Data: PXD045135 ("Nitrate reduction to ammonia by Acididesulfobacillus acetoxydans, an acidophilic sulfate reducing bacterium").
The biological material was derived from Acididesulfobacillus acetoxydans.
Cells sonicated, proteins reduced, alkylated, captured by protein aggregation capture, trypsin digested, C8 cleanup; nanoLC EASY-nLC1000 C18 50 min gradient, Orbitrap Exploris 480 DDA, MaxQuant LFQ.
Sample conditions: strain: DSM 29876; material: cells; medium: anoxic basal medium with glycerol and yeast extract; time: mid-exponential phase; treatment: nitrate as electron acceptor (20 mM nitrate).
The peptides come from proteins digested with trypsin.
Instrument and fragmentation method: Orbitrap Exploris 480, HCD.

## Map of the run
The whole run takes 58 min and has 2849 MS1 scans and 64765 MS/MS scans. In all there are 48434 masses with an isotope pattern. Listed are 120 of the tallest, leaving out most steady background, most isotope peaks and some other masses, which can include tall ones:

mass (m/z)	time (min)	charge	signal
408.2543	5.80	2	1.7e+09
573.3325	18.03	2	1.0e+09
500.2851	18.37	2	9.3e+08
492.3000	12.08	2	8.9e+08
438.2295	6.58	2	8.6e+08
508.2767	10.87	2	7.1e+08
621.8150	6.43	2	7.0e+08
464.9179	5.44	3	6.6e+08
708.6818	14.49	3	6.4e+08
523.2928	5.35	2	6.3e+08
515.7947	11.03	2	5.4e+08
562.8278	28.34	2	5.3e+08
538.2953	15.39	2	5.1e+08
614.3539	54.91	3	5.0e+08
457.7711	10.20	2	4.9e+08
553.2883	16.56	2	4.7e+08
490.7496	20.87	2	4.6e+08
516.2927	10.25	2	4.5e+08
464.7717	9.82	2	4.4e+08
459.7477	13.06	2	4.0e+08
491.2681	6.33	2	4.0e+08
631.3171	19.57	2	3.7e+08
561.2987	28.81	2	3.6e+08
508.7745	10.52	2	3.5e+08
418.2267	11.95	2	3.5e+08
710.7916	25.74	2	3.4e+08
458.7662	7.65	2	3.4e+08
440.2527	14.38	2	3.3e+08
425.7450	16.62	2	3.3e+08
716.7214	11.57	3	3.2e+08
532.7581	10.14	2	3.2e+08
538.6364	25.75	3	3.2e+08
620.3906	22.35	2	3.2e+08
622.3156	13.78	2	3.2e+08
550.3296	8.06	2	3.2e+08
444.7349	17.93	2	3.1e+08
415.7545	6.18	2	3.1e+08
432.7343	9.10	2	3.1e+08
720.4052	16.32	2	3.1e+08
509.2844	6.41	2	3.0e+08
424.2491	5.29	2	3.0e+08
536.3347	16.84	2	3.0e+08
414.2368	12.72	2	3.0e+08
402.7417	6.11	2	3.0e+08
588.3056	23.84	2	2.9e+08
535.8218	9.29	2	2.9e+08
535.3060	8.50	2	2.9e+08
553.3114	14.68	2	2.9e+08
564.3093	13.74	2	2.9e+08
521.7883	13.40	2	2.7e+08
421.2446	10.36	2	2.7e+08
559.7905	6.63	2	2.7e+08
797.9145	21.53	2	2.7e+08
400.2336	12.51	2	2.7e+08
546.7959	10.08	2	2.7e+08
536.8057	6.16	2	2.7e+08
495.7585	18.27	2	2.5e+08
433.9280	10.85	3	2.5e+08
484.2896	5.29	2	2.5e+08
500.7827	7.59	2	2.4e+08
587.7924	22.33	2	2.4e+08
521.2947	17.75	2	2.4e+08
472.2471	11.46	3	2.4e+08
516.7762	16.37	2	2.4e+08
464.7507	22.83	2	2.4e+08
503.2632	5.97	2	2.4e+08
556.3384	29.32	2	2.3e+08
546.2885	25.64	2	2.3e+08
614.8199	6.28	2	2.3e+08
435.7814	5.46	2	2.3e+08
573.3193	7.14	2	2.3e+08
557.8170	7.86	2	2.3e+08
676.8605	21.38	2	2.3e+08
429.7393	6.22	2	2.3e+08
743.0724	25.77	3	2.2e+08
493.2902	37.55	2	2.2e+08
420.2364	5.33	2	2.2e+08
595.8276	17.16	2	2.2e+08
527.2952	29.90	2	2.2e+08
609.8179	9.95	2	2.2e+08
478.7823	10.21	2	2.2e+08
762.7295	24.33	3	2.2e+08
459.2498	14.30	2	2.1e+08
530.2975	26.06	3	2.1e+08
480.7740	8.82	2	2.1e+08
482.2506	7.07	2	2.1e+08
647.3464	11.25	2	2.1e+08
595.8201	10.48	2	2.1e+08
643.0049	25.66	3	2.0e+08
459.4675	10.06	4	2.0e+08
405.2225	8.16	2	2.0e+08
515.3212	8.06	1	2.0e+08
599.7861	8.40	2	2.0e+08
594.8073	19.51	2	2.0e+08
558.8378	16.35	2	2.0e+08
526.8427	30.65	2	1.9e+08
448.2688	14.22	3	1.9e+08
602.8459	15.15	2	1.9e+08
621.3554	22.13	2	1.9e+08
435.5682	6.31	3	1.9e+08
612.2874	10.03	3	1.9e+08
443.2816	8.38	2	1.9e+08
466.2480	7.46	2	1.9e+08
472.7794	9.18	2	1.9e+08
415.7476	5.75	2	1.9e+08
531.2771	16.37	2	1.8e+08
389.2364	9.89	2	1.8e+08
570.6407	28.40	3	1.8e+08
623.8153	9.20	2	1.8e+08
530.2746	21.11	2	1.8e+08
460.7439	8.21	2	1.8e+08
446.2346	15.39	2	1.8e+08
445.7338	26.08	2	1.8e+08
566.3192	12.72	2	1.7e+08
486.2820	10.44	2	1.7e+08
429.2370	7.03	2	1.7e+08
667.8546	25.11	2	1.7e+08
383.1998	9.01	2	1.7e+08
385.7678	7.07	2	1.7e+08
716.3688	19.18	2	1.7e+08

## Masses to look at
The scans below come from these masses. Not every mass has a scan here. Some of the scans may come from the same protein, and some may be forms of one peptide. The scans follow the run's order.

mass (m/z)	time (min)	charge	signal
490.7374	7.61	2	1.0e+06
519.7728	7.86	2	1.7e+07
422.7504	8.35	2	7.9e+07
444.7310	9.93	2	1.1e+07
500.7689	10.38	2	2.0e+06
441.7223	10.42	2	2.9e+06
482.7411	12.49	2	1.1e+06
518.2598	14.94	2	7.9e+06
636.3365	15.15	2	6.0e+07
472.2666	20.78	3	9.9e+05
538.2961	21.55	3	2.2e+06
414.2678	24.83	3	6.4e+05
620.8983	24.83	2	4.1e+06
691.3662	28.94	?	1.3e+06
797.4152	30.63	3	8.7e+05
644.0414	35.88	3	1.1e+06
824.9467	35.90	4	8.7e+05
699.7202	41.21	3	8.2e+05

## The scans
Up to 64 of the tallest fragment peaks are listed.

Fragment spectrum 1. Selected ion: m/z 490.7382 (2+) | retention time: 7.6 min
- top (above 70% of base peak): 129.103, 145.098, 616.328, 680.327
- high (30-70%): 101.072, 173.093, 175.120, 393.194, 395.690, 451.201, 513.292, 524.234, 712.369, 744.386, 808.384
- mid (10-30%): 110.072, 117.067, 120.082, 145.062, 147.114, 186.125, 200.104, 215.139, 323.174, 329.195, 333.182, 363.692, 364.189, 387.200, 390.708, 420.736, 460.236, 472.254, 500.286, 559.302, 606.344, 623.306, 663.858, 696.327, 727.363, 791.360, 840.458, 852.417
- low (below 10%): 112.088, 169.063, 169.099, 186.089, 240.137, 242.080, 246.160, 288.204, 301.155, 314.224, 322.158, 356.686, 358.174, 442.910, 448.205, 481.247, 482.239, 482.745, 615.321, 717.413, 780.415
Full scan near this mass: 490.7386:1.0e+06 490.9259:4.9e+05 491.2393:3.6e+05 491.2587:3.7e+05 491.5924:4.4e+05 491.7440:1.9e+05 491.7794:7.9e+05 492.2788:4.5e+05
Peak annotations: 175.120 is y1 +R, 322.158 is y2 +M(ox), 393.194 is y3 +A, 524.234 is y4 +M, 623.306 is y5 +V, 680.327 is y6 +G, 808.384 is y7 +Q, 173.093 is b2 +TA, 301.155 is b3 +Q, 358.174 is b4 +G, 329.195 is y3-CH4SO, 460.236 is y4-CH4SO, 559.302 is y5-CH4SO, 616.328 is y6-CH4SO, 744.386 is y7-CH4SO, 791.360 is y7-NH3, 145.098 is a2, 101.072 is imm(Q), 112.088 is imm(R-NH3)
Best candidate: TAQGVMAM(ox)R (prob. 0.98)
Probable co-eluting peptide: GSDSVGKKPDLPDR/3 at m/z 490.92, with 145.062 is b2, 387.200 is y3, 500.286 is y4, 712.369 is y6, 840.458 is y7

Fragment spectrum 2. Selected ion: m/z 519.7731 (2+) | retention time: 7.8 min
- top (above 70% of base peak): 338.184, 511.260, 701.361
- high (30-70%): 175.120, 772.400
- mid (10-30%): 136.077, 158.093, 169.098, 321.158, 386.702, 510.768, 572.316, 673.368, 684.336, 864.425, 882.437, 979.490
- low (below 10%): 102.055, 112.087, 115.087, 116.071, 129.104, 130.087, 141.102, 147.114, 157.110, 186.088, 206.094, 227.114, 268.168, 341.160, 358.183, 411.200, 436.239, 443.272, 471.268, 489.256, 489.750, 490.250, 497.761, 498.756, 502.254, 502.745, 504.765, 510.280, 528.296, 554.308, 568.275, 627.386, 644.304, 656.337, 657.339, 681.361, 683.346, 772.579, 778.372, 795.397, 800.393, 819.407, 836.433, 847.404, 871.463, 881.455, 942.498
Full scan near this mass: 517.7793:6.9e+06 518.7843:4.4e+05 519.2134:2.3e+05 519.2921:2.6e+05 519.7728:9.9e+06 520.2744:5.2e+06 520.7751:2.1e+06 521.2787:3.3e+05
Peak annotations: 175.120 is y1 +R, 338.184 is y2 +Y, 568.275 is y4 +TE, 681.361 is y5 +L, 795.397 is y6 +N, 882.437 is y7 +S, 358.183 is b3 +RSN, 471.268 is b4 +L, 572.316 is b5 +T, 701.361 is b6 +E, 864.425 is b7 +Y, 157.110 is y1-H2O, 158.093 is y1-NH3, 321.158 is y2-NH3, 778.372 is y6-NH3, 227.114 is b2-NH3, 341.160 is b3-NH3, 554.308 is b5-H2O, 683.346 is b6-H2O, 684.336 is b6-NH3, 847.404 is b7-NH3, 443.272 is a4, 673.368 is a6, 836.433 is a7, 510.768 is parent-H2O++, 511.260 is parent-NH3++, 102.055 is imm(E), 112.087 is imm(R-NH3), 136.077 is imm(Y)
Best candidate: RSNLTEYR (prob. 0.99)

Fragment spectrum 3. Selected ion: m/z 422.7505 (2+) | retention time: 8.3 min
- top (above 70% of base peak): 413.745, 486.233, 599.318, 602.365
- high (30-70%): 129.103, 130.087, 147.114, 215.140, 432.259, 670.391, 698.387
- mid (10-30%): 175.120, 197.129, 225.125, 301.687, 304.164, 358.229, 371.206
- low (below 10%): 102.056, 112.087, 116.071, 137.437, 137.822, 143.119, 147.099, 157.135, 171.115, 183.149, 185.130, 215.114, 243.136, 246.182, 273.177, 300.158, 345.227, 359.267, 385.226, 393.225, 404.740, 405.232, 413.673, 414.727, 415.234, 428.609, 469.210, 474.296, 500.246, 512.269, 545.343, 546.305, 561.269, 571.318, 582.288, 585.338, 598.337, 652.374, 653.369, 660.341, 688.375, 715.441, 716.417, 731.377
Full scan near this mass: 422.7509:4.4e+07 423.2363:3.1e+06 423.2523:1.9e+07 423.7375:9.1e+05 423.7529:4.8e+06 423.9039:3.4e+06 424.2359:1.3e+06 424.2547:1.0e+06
Peak annotations: 147.114 is y1 +K, 246.182 is y2 +V, 359.267 is y3 +L, 474.296 is y4 +D, 371.206 is b3 +RVD, 486.233 is b4 +D, 599.318 is b5 +L, 698.387 is b6 +V, 129.103 is y1-H2O, 130.087 is y1-NH3, 571.318 is y5-H2O, 469.210 is b4-NH3, 582.288 is b5-NH3, 670.391 is a6, 413.745 is parent-H2O++, 112.087 is imm(R-NH3)
Best candidate: RVDDLVK (prob. 0.85)
Probable co-eluting peptide: ELGLKER/2 at m/z 422.75, with 175.120 is y1, 243.136 is b2, 300.158 is b3, 304.164 is y2, 432.259 is y3, 545.343 is y4, 602.365 is y5

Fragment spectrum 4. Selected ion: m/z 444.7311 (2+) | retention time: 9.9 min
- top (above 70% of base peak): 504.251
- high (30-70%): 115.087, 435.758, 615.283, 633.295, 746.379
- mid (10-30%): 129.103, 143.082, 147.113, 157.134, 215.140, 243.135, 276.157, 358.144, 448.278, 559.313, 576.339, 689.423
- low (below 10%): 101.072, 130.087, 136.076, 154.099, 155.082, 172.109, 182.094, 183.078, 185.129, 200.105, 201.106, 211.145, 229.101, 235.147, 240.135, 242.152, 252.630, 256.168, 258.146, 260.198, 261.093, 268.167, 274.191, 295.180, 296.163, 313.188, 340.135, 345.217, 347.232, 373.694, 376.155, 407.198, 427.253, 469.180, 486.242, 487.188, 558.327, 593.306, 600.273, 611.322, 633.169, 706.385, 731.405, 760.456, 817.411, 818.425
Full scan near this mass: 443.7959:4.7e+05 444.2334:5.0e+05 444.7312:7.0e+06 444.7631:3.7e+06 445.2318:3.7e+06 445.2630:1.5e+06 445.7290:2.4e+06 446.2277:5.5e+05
Peak annotations: 147.113 is y1 +K, 276.157 is y2 +E, 407.198 is y3 +M, 504.251 is y4 +P, 252.630 is y4++, 633.295 is y5 +E, 746.379 is y6 +I, 373.694 is y6++, 817.411 is y7 +A, 143.082 is b2 +AA, 256.168 is b3 +I, 129.103 is y1-H2O, 130.087 is y1-NH3, 258.146 is y2-H2O, 486.242 is y4-H2O, 615.283 is y5-H2O, 115.087 is a2, 157.134 is AI-CO internal, 185.129 is AI internal, 201.106 is PM-CO internal, 215.140 is IE-CO internal, 229.101 is PM internal, 243.135 is IE internal, 261.093 is ME internal, 340.135 is EPM-H2O internal, 358.144 is EPM internal, 487.188 is EPME internal
Best candidate: AAIEPMEK (prob. 0.99)
Probable co-eluting peptide: QAIQTSLK/2 at m/z 444.76, with 200.105 is b2, 260.198 is y2, 313.188 is b3, 347.232 is y3, 448.278 is y4, 576.339 is y5, 689.423 is y6, 760.456 is y7

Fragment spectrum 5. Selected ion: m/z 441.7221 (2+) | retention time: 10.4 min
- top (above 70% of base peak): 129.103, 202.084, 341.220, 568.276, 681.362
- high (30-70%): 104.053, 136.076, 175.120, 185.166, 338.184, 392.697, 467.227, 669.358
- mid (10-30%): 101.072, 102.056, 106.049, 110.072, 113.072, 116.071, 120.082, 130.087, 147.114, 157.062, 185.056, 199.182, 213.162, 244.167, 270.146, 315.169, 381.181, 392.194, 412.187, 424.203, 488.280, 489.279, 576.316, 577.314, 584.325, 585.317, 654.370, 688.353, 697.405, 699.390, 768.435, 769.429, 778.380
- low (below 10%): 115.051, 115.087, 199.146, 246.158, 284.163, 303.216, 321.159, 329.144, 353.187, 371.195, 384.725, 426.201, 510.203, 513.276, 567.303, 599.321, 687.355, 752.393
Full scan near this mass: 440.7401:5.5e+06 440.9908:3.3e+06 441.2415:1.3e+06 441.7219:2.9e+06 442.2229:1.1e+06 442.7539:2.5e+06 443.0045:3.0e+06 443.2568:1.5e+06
Against scan 2, this peptide measures about 156.10 Da lighter. Shared peaks include that scan's y1, y2, y4 and y5. Shifted by that mass: that scan's b3 to 202.084 (b2 here), b4 to 315.169 (b3 here).
Peak annotations: 175.120 is y1 +R, 338.184 is y2 +Y, 467.227 is y3 +E, 568.276 is y4 +T, 681.362 is y5 +L, 202.084 is b2 +SN, 315.169 is b3 +L, 321.159 is y2-NH3, 778.380 is y6-NH3, 185.056 is b2-NH3, 102.056 is imm(E), 136.076 is imm(Y)
Best candidate: SNLTEYR (prob. 0.99)

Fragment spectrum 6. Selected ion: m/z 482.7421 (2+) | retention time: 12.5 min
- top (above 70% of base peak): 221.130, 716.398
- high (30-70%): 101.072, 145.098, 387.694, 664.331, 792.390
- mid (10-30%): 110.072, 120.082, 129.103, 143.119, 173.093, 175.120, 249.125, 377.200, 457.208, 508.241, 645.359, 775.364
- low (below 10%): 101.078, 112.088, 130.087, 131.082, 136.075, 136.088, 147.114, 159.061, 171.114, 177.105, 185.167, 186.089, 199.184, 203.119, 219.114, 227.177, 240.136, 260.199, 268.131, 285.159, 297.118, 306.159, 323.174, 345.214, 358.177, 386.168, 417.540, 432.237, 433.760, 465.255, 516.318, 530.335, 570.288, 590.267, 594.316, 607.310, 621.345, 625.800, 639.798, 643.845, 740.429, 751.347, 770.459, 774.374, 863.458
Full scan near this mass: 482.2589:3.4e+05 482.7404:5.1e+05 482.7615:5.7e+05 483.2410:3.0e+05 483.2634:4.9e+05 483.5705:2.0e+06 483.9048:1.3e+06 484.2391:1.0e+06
Relative to scan 1, the neutral mass is about 15.99 Da lighter. Shared peaks include that scan's b2, b4 and y1. Shifted by that mass: that scan's y2 to 306.159, y3 to 377.200, y4 to 508.241, y5 to 607.310, y6 to 664.331.
Peak annotations: 175.120 is y1 +R, 306.159 is y2 +M, 377.200 is y3 +A, 508.241 is y4 +M, 607.310 is y5 +V, 664.331 is y6 +G, 792.390 is y7 +Q, 173.093 is b2 +TA, 358.177 is b4 +QG, 775.364 is y7-NH3, 145.098 is a2, 285.159 is QGV internal, 101.072 is imm(Q), 112.088 is imm(R-NH3)
Best candidate: TAQGVMAMR (prob. 0.99)

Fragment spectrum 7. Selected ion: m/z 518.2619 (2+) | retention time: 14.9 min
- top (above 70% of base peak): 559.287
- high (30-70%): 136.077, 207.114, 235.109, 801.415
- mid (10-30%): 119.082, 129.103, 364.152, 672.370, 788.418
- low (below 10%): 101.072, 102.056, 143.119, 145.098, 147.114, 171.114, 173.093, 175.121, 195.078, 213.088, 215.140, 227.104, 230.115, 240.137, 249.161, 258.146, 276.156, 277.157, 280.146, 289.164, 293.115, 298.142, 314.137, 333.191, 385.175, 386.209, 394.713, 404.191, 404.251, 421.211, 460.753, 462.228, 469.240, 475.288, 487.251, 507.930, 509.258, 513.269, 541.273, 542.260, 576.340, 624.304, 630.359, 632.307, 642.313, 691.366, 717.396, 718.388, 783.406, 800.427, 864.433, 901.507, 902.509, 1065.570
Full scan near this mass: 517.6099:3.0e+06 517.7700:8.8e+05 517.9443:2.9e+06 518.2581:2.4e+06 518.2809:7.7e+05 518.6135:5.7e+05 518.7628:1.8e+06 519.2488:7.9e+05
Peak annotations: 175.121 is y1 +R, 333.191 is y3 +AS, 462.228 is y4 +E, 559.287 is y5 +P, 280.146 is y5++, 672.370 is y6 +I, 801.415 is y7 +E, 235.109 is b2 +AY, 364.152 is b3 +E, 541.273 is y5-H2O, 542.260 is y5-NH3, 783.406 is y7-H2O, 207.114 is a2, 509.258 is parent-H2O++, 227.104 is PE internal, 293.115 is YE internal, 298.142 is PEA internal, 385.175 is PEAS internal, 102.056 is imm(E), 136.077 is imm(Y)
Best candidate: AYEIPEASR (prob. 0.99)
Probable co-eluting peptide: TQSGIYLPDTAKEK/3 at m/z 517.61, with 147.114 is y1, 230.115 is b2, 276.156 is y2, 404.251 is y3, 475.288 is y4, 487.251 is b5, 576.340 is y5, 691.366 is y6, 788.418 is y7, 901.507 is y8

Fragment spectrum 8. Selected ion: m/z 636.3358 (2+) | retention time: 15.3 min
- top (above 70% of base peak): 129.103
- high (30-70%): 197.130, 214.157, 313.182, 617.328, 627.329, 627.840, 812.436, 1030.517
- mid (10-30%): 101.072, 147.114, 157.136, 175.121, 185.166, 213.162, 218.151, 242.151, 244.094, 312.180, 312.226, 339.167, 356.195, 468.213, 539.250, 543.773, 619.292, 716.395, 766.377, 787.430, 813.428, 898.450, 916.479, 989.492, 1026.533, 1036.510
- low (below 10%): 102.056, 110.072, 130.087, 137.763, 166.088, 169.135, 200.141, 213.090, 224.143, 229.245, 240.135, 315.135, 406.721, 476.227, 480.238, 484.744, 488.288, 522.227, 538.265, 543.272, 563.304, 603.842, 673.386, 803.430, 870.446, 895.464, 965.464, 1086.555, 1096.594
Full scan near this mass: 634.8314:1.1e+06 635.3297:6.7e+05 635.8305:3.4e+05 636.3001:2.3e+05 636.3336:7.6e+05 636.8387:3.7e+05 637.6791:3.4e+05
Peak annotations: 218.151 is y2 +KA, 488.288 is y5 +QAA, 617.328 is y6 +E, 716.395 is y7 +V, 787.430 is y8 +A, 916.479 is y9 +E, 1030.517 is y10 +N, 242.151 is b2 +QL, 356.195 is b3 +N, 200.141 is y2-H2O, 563.304 is y11-H2O++, 224.143 is b2-H2O, 339.167 is b3-NH3, 468.213 is b4-NH3, 538.265 is b5-H2O, 539.250 is b5-NH3, 766.377 is b7-H2O, 965.464 is b9-H2O, 1036.510 is b10-H2O, 101.072 is a1, 214.157 is a2, 627.329 is parent-H2O++, 102.056 is imm(E)
Best candidate: QLNEAVEQAAKA (prob. 0.99)

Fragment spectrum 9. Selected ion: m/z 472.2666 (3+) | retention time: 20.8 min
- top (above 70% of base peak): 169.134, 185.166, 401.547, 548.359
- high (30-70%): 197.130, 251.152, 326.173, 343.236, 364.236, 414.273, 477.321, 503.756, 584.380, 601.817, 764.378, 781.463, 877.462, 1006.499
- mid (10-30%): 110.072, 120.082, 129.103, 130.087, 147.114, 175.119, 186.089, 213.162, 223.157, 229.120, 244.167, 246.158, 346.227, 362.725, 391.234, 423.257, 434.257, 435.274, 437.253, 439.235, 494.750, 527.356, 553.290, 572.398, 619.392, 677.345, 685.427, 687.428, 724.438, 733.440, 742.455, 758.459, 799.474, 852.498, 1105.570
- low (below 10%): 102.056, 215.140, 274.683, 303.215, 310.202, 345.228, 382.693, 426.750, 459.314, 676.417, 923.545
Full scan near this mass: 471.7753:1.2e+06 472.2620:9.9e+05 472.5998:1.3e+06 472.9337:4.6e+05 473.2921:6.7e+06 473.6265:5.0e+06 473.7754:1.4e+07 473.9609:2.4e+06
Peak annotations: 175.119 is y1 +R, 303.215 is y2 +K, 434.257 is y3 +M, 677.345 is y5 +NE, 764.378 is y6 +S, 382.693 is y6++, 877.462 is y7 +I, 439.235 is y7++, 1006.499 is y8 +E, 503.756 is y8++, 1105.570 is y9 +V, 553.290 is y9++, 601.817 is y10++ +P, 401.547 is y10+++, 213.162 is b2 +VL, 852.498 is b8, 494.750 is y8-H2O++, 185.166 is a2, 326.173 is PVE internal, 102.056 is imm(E)
Best candidate: VLPVEISNEMKR (prob. 0.99)

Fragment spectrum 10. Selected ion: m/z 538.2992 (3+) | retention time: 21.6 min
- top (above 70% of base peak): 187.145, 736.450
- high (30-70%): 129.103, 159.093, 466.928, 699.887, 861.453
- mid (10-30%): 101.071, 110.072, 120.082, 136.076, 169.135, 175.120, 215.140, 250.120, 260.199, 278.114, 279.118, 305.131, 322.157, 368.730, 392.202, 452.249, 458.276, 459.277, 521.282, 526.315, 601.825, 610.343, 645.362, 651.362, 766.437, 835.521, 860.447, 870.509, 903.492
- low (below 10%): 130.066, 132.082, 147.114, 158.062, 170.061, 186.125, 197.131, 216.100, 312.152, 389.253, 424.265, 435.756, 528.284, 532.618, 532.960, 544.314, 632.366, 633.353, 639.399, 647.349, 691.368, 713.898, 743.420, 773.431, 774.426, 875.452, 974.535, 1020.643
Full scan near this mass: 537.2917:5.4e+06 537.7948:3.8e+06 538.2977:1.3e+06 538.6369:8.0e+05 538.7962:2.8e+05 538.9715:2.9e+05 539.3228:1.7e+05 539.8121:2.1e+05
Peak annotations: 175.120 is y1 +R, 610.343 is y5, 766.437 is y7 +GV, 903.492 is y8 +H, 452.249 is y8++, 974.535 is y9 +A, 544.314 is y10++ +L, 601.825 is y11++ +D, 699.887 is y13++ +PV, 466.928 is y13+++, 215.140 is b2 +TL, 651.362 is b13++, 691.368 is y13-NH3++, 197.131 is b2-H2O, 187.145 is a2, 101.071 is imm(Q), 110.072 is imm(H)
Best candidate: TLPVDLAHGVGQIHR (prob. 0.90)

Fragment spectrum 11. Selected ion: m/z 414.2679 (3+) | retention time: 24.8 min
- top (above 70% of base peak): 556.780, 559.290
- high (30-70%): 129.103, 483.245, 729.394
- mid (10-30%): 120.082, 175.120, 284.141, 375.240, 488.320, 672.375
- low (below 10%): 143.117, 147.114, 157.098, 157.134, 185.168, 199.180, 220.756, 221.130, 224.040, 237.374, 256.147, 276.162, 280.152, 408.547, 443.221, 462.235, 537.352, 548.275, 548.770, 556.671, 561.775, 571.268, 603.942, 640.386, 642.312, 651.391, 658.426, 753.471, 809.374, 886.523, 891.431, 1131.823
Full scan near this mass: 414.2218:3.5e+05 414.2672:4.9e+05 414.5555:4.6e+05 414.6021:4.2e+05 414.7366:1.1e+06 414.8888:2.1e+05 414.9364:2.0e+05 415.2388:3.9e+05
Peak annotations: 175.120 is y1 +R, 276.162 is y2 +T, 375.240 is y3 +V, 488.320 is y4 +L, 658.426 is y6 +GI, 886.523 is y8 +PM, 640.386 is b6, 753.471 is b7 +I, 199.180 is a2
Best candidate: LLKPMGILVTR (prob. 0.90)
Probable co-eluting peptide: VGLPWEK/2 at m/z 414.74, with 147.114 is y1, 157.098 is b2, 462.235 is y3, 559.290 is y4, 672.375 is y5, 729.394 is y6

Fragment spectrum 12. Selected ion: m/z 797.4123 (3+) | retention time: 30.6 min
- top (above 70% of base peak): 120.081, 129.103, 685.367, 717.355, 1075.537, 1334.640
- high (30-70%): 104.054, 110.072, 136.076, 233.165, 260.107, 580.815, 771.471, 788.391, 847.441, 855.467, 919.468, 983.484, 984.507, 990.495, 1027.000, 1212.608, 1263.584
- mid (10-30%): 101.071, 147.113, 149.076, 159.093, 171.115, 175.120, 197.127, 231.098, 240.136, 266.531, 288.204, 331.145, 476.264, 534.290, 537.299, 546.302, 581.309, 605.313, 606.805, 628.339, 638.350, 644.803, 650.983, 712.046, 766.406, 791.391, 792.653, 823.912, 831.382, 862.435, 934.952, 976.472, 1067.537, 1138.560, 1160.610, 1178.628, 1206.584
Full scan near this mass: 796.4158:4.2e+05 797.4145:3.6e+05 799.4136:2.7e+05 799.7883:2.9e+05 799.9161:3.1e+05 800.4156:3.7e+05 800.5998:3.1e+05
Peak annotations: 175.120 is y1 +R, 288.204 is y2 +L, 628.339 is y5 +PDQ, 685.367 is y6 +G, 855.467 is y8 +GI, 984.507 is y9 +E, 1212.608 is y11 +PM, 606.805 is y11++, 171.115 is b2 +GL, 546.302 is b10++, 1178.628 is b11 +S, 638.350 is b12++ +P, 537.299 is b10-H2O++, 1160.610 is b11-H2O, 580.815 is b11-H2O++, 101.071 is imm(Q), 104.054 is imm(M), 110.072 is imm(H), 136.076 is imm(Y)
Best candidate: GLYHVLHGTLSPMEGIGPDQLR (prob. 0.90)

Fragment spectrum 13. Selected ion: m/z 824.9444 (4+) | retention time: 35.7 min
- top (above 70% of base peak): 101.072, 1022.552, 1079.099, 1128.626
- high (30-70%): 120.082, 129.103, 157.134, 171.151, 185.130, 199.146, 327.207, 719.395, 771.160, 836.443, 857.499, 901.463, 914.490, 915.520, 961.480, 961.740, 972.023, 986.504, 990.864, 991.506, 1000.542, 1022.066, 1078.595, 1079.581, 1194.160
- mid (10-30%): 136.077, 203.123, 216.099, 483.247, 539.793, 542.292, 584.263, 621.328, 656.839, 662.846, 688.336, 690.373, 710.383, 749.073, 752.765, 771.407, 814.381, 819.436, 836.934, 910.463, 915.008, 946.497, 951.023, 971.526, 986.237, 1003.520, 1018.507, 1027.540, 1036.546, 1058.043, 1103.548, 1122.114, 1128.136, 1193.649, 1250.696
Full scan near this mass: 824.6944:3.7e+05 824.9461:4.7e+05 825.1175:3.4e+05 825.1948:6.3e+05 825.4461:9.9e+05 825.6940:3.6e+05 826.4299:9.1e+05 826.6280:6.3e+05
Peak annotations: 857.499 is y16++, 915.008 is y17++ +D, 972.023 is y18++ +N, 1022.552 is y19++ +T, 1079.099 is y20++ +I, 1128.626 is y21++ +V, 752.765 is y21+++, 1194.160 is y22++ +M, 1250.696 is y23++ +L, 990.864 is y27+++, 199.146 is b2 +VV, 327.207 is b3 +Q, 910.463 is b8, 1027.540 is y10-NH3, 171.151 is a2, 584.263 is PEDEL internal, 101.072 is imm(Q)
Best candidate: VVQPEDELMVITNDGLITRQ(deam)EVAGISKQGR (prob. 0.40) or VVQPEDELMVITNDGLITRQEVAGISKQ(deam)GR (prob. 0.35)

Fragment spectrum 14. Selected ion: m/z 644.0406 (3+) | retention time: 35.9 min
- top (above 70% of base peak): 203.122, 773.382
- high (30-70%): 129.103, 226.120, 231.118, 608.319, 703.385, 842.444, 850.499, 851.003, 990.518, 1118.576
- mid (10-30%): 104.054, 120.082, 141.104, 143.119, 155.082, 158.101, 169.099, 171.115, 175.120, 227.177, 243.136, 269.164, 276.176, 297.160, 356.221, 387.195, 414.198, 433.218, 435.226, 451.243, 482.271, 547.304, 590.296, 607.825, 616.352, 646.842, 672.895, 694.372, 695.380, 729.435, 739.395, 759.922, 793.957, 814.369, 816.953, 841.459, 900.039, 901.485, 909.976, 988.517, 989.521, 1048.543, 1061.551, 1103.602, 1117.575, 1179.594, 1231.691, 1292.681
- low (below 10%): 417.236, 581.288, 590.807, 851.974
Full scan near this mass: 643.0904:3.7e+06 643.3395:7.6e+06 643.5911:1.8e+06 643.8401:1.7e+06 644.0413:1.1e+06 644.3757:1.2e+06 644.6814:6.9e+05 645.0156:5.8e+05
Peak annotations: 1103.602 is y9, 1231.691 is y10 +K, 616.352 is y10++, 672.895 is y11++ +I, 729.435 is y12++ +I, 793.957 is y13++ +E, 850.499 is y14++ +L, 900.039 is y15++ +V, 231.118 is b2 +MV, 129.103 is y1-H2O, 203.122 is a2, 356.221 is LEI internal, 104.054 is imm(M), 851.003 is y14++ iso1
Best candidate: MVLEIIKTELNEIKEK (prob. 0.90)
Probable co-eluting peptide: LGENILLMFKPETAEAR/3 at m/z 644.68, with 171.115 is b2, 175.120 is y1, 414.198 is b4, 773.382 is y7, 901.485 is y8, 1048.543 is y9, 1179.594 is y10, 1292.681 is y11

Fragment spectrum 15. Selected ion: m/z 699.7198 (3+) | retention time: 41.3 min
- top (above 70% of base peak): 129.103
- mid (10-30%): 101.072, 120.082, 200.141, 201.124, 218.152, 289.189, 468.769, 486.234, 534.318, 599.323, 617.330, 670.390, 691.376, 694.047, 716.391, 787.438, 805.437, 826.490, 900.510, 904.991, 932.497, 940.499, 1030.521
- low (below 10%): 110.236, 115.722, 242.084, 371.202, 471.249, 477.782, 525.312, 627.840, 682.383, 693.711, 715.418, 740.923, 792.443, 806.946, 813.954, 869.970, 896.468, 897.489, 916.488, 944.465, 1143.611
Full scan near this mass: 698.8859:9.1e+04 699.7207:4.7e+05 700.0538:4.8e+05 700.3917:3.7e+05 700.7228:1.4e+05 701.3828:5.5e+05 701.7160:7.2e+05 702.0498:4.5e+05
Against scan 8, the neutral mass is about 825.48 Da heavier. Recurring here: that scan's y2, y6, y7, y8, y9 and y10.
Peak annotations: 218.152 is y2 +KA, 289.189 is y3 +A, 617.330 is y6 +EQA, 716.391 is y7 +V, 787.438 is y8 +A, 916.488 is y9 +E, 1030.521 is y10 +N, 1143.611 is y11 +L, 371.202 is b3 +RVD, 486.234 is b4 +D, 599.323 is b5 +L, 826.490 is b7 +VK, 477.782 is b8++ +Q, 534.318 is b9++ +L, 691.376 is b12++ +NEA, 740.923 is b13++ +V, 805.437 is b14++ +E, 904.991 is b16++ +QA, 940.499 is b17++ +A, 200.141 is y2-H2O, 201.124 is y2-NH3, 471.249 is y5-NH3, 120.082 is b2-NH3++, 468.769 is b8-H2O++, 525.312 is b9-H2O++, 682.383 is b12-H2O++, 896.468 is b16-NH3++, 693.711 is parent-H2O+++, 694.047 is parent-NH3+++, 101.072 is imm(Q)
Best candidate: RVDDLVKQLNEAVEQAAKA (prob. 0.99)

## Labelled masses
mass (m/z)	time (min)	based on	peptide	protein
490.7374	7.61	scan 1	TAQGVMAM(ox)R	gyrA
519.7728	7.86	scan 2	RSNLTEYR	gyrA
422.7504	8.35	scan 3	RVDDLVK	Prismane_assoc: hybrid cluster protein-associated redox disulfide domain (A0A8S0WHT9)
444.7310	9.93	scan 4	AAIEPMEK	gyrA
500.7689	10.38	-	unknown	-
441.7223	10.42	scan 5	SNLTEYR	gyrA
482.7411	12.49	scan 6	TAQGVMAMR	gyrA
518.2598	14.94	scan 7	AYEIPEASR	gyrA
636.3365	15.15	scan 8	QLNEAVEQAAKA	Prismane_assoc: hybrid cluster protein-associated redox disulfide domain (A0A8S0WHT9)
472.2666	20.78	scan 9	VLPVEISNEMKR	gyrA
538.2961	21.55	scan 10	TLPVDLAHGVGQIHR	Uncharacterized protein (A0A8S0X0C4)
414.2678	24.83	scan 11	LLKPMGILVTR	recR
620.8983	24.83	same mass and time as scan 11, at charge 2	LLKPMGILVTR	recR
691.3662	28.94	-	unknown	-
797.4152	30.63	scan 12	GLYHVLHGTLSPMEGIGPDQLR	recR
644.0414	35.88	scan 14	MVLEIIKTELNEIKEK	gyrA
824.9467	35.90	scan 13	VVQPEDELMVITNDGLITRQ(deam)EVAGISKQGR (only a guess)	gyrA, if the peptide is right
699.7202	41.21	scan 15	RVDDLVKQLNEAVEQAAKA	Prismane_assoc: hybrid cluster protein-associated redox disulfide domain (A0A8S0WHT9)

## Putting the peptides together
- Scans 1, 2, 4, 5, 6, 7, 9 and 14: 7 peptides of DNA gyrase subunit A (gyrA, A0A8S0Y1R4). These scans cover residues 10-21, 248-255, 465-480, 572-580, 723-730 and 786-794 of its 831 residues. Scan 13 may belong here too.
- Scans 3, 8 and 15: 3 peptides of Prismane_assoc: hybrid cluster protein-associated redox disulfide domain (DEACI_0214, A0A8S0WHT9). These scans cover residues 50-68 of its 68 residues.
- Scans 11 and 12: 2 peptides of Recombination protein RecR (recR, A0A8S0W1T3). These scans cover residues 104-125 and 159-169 of its 198 residues.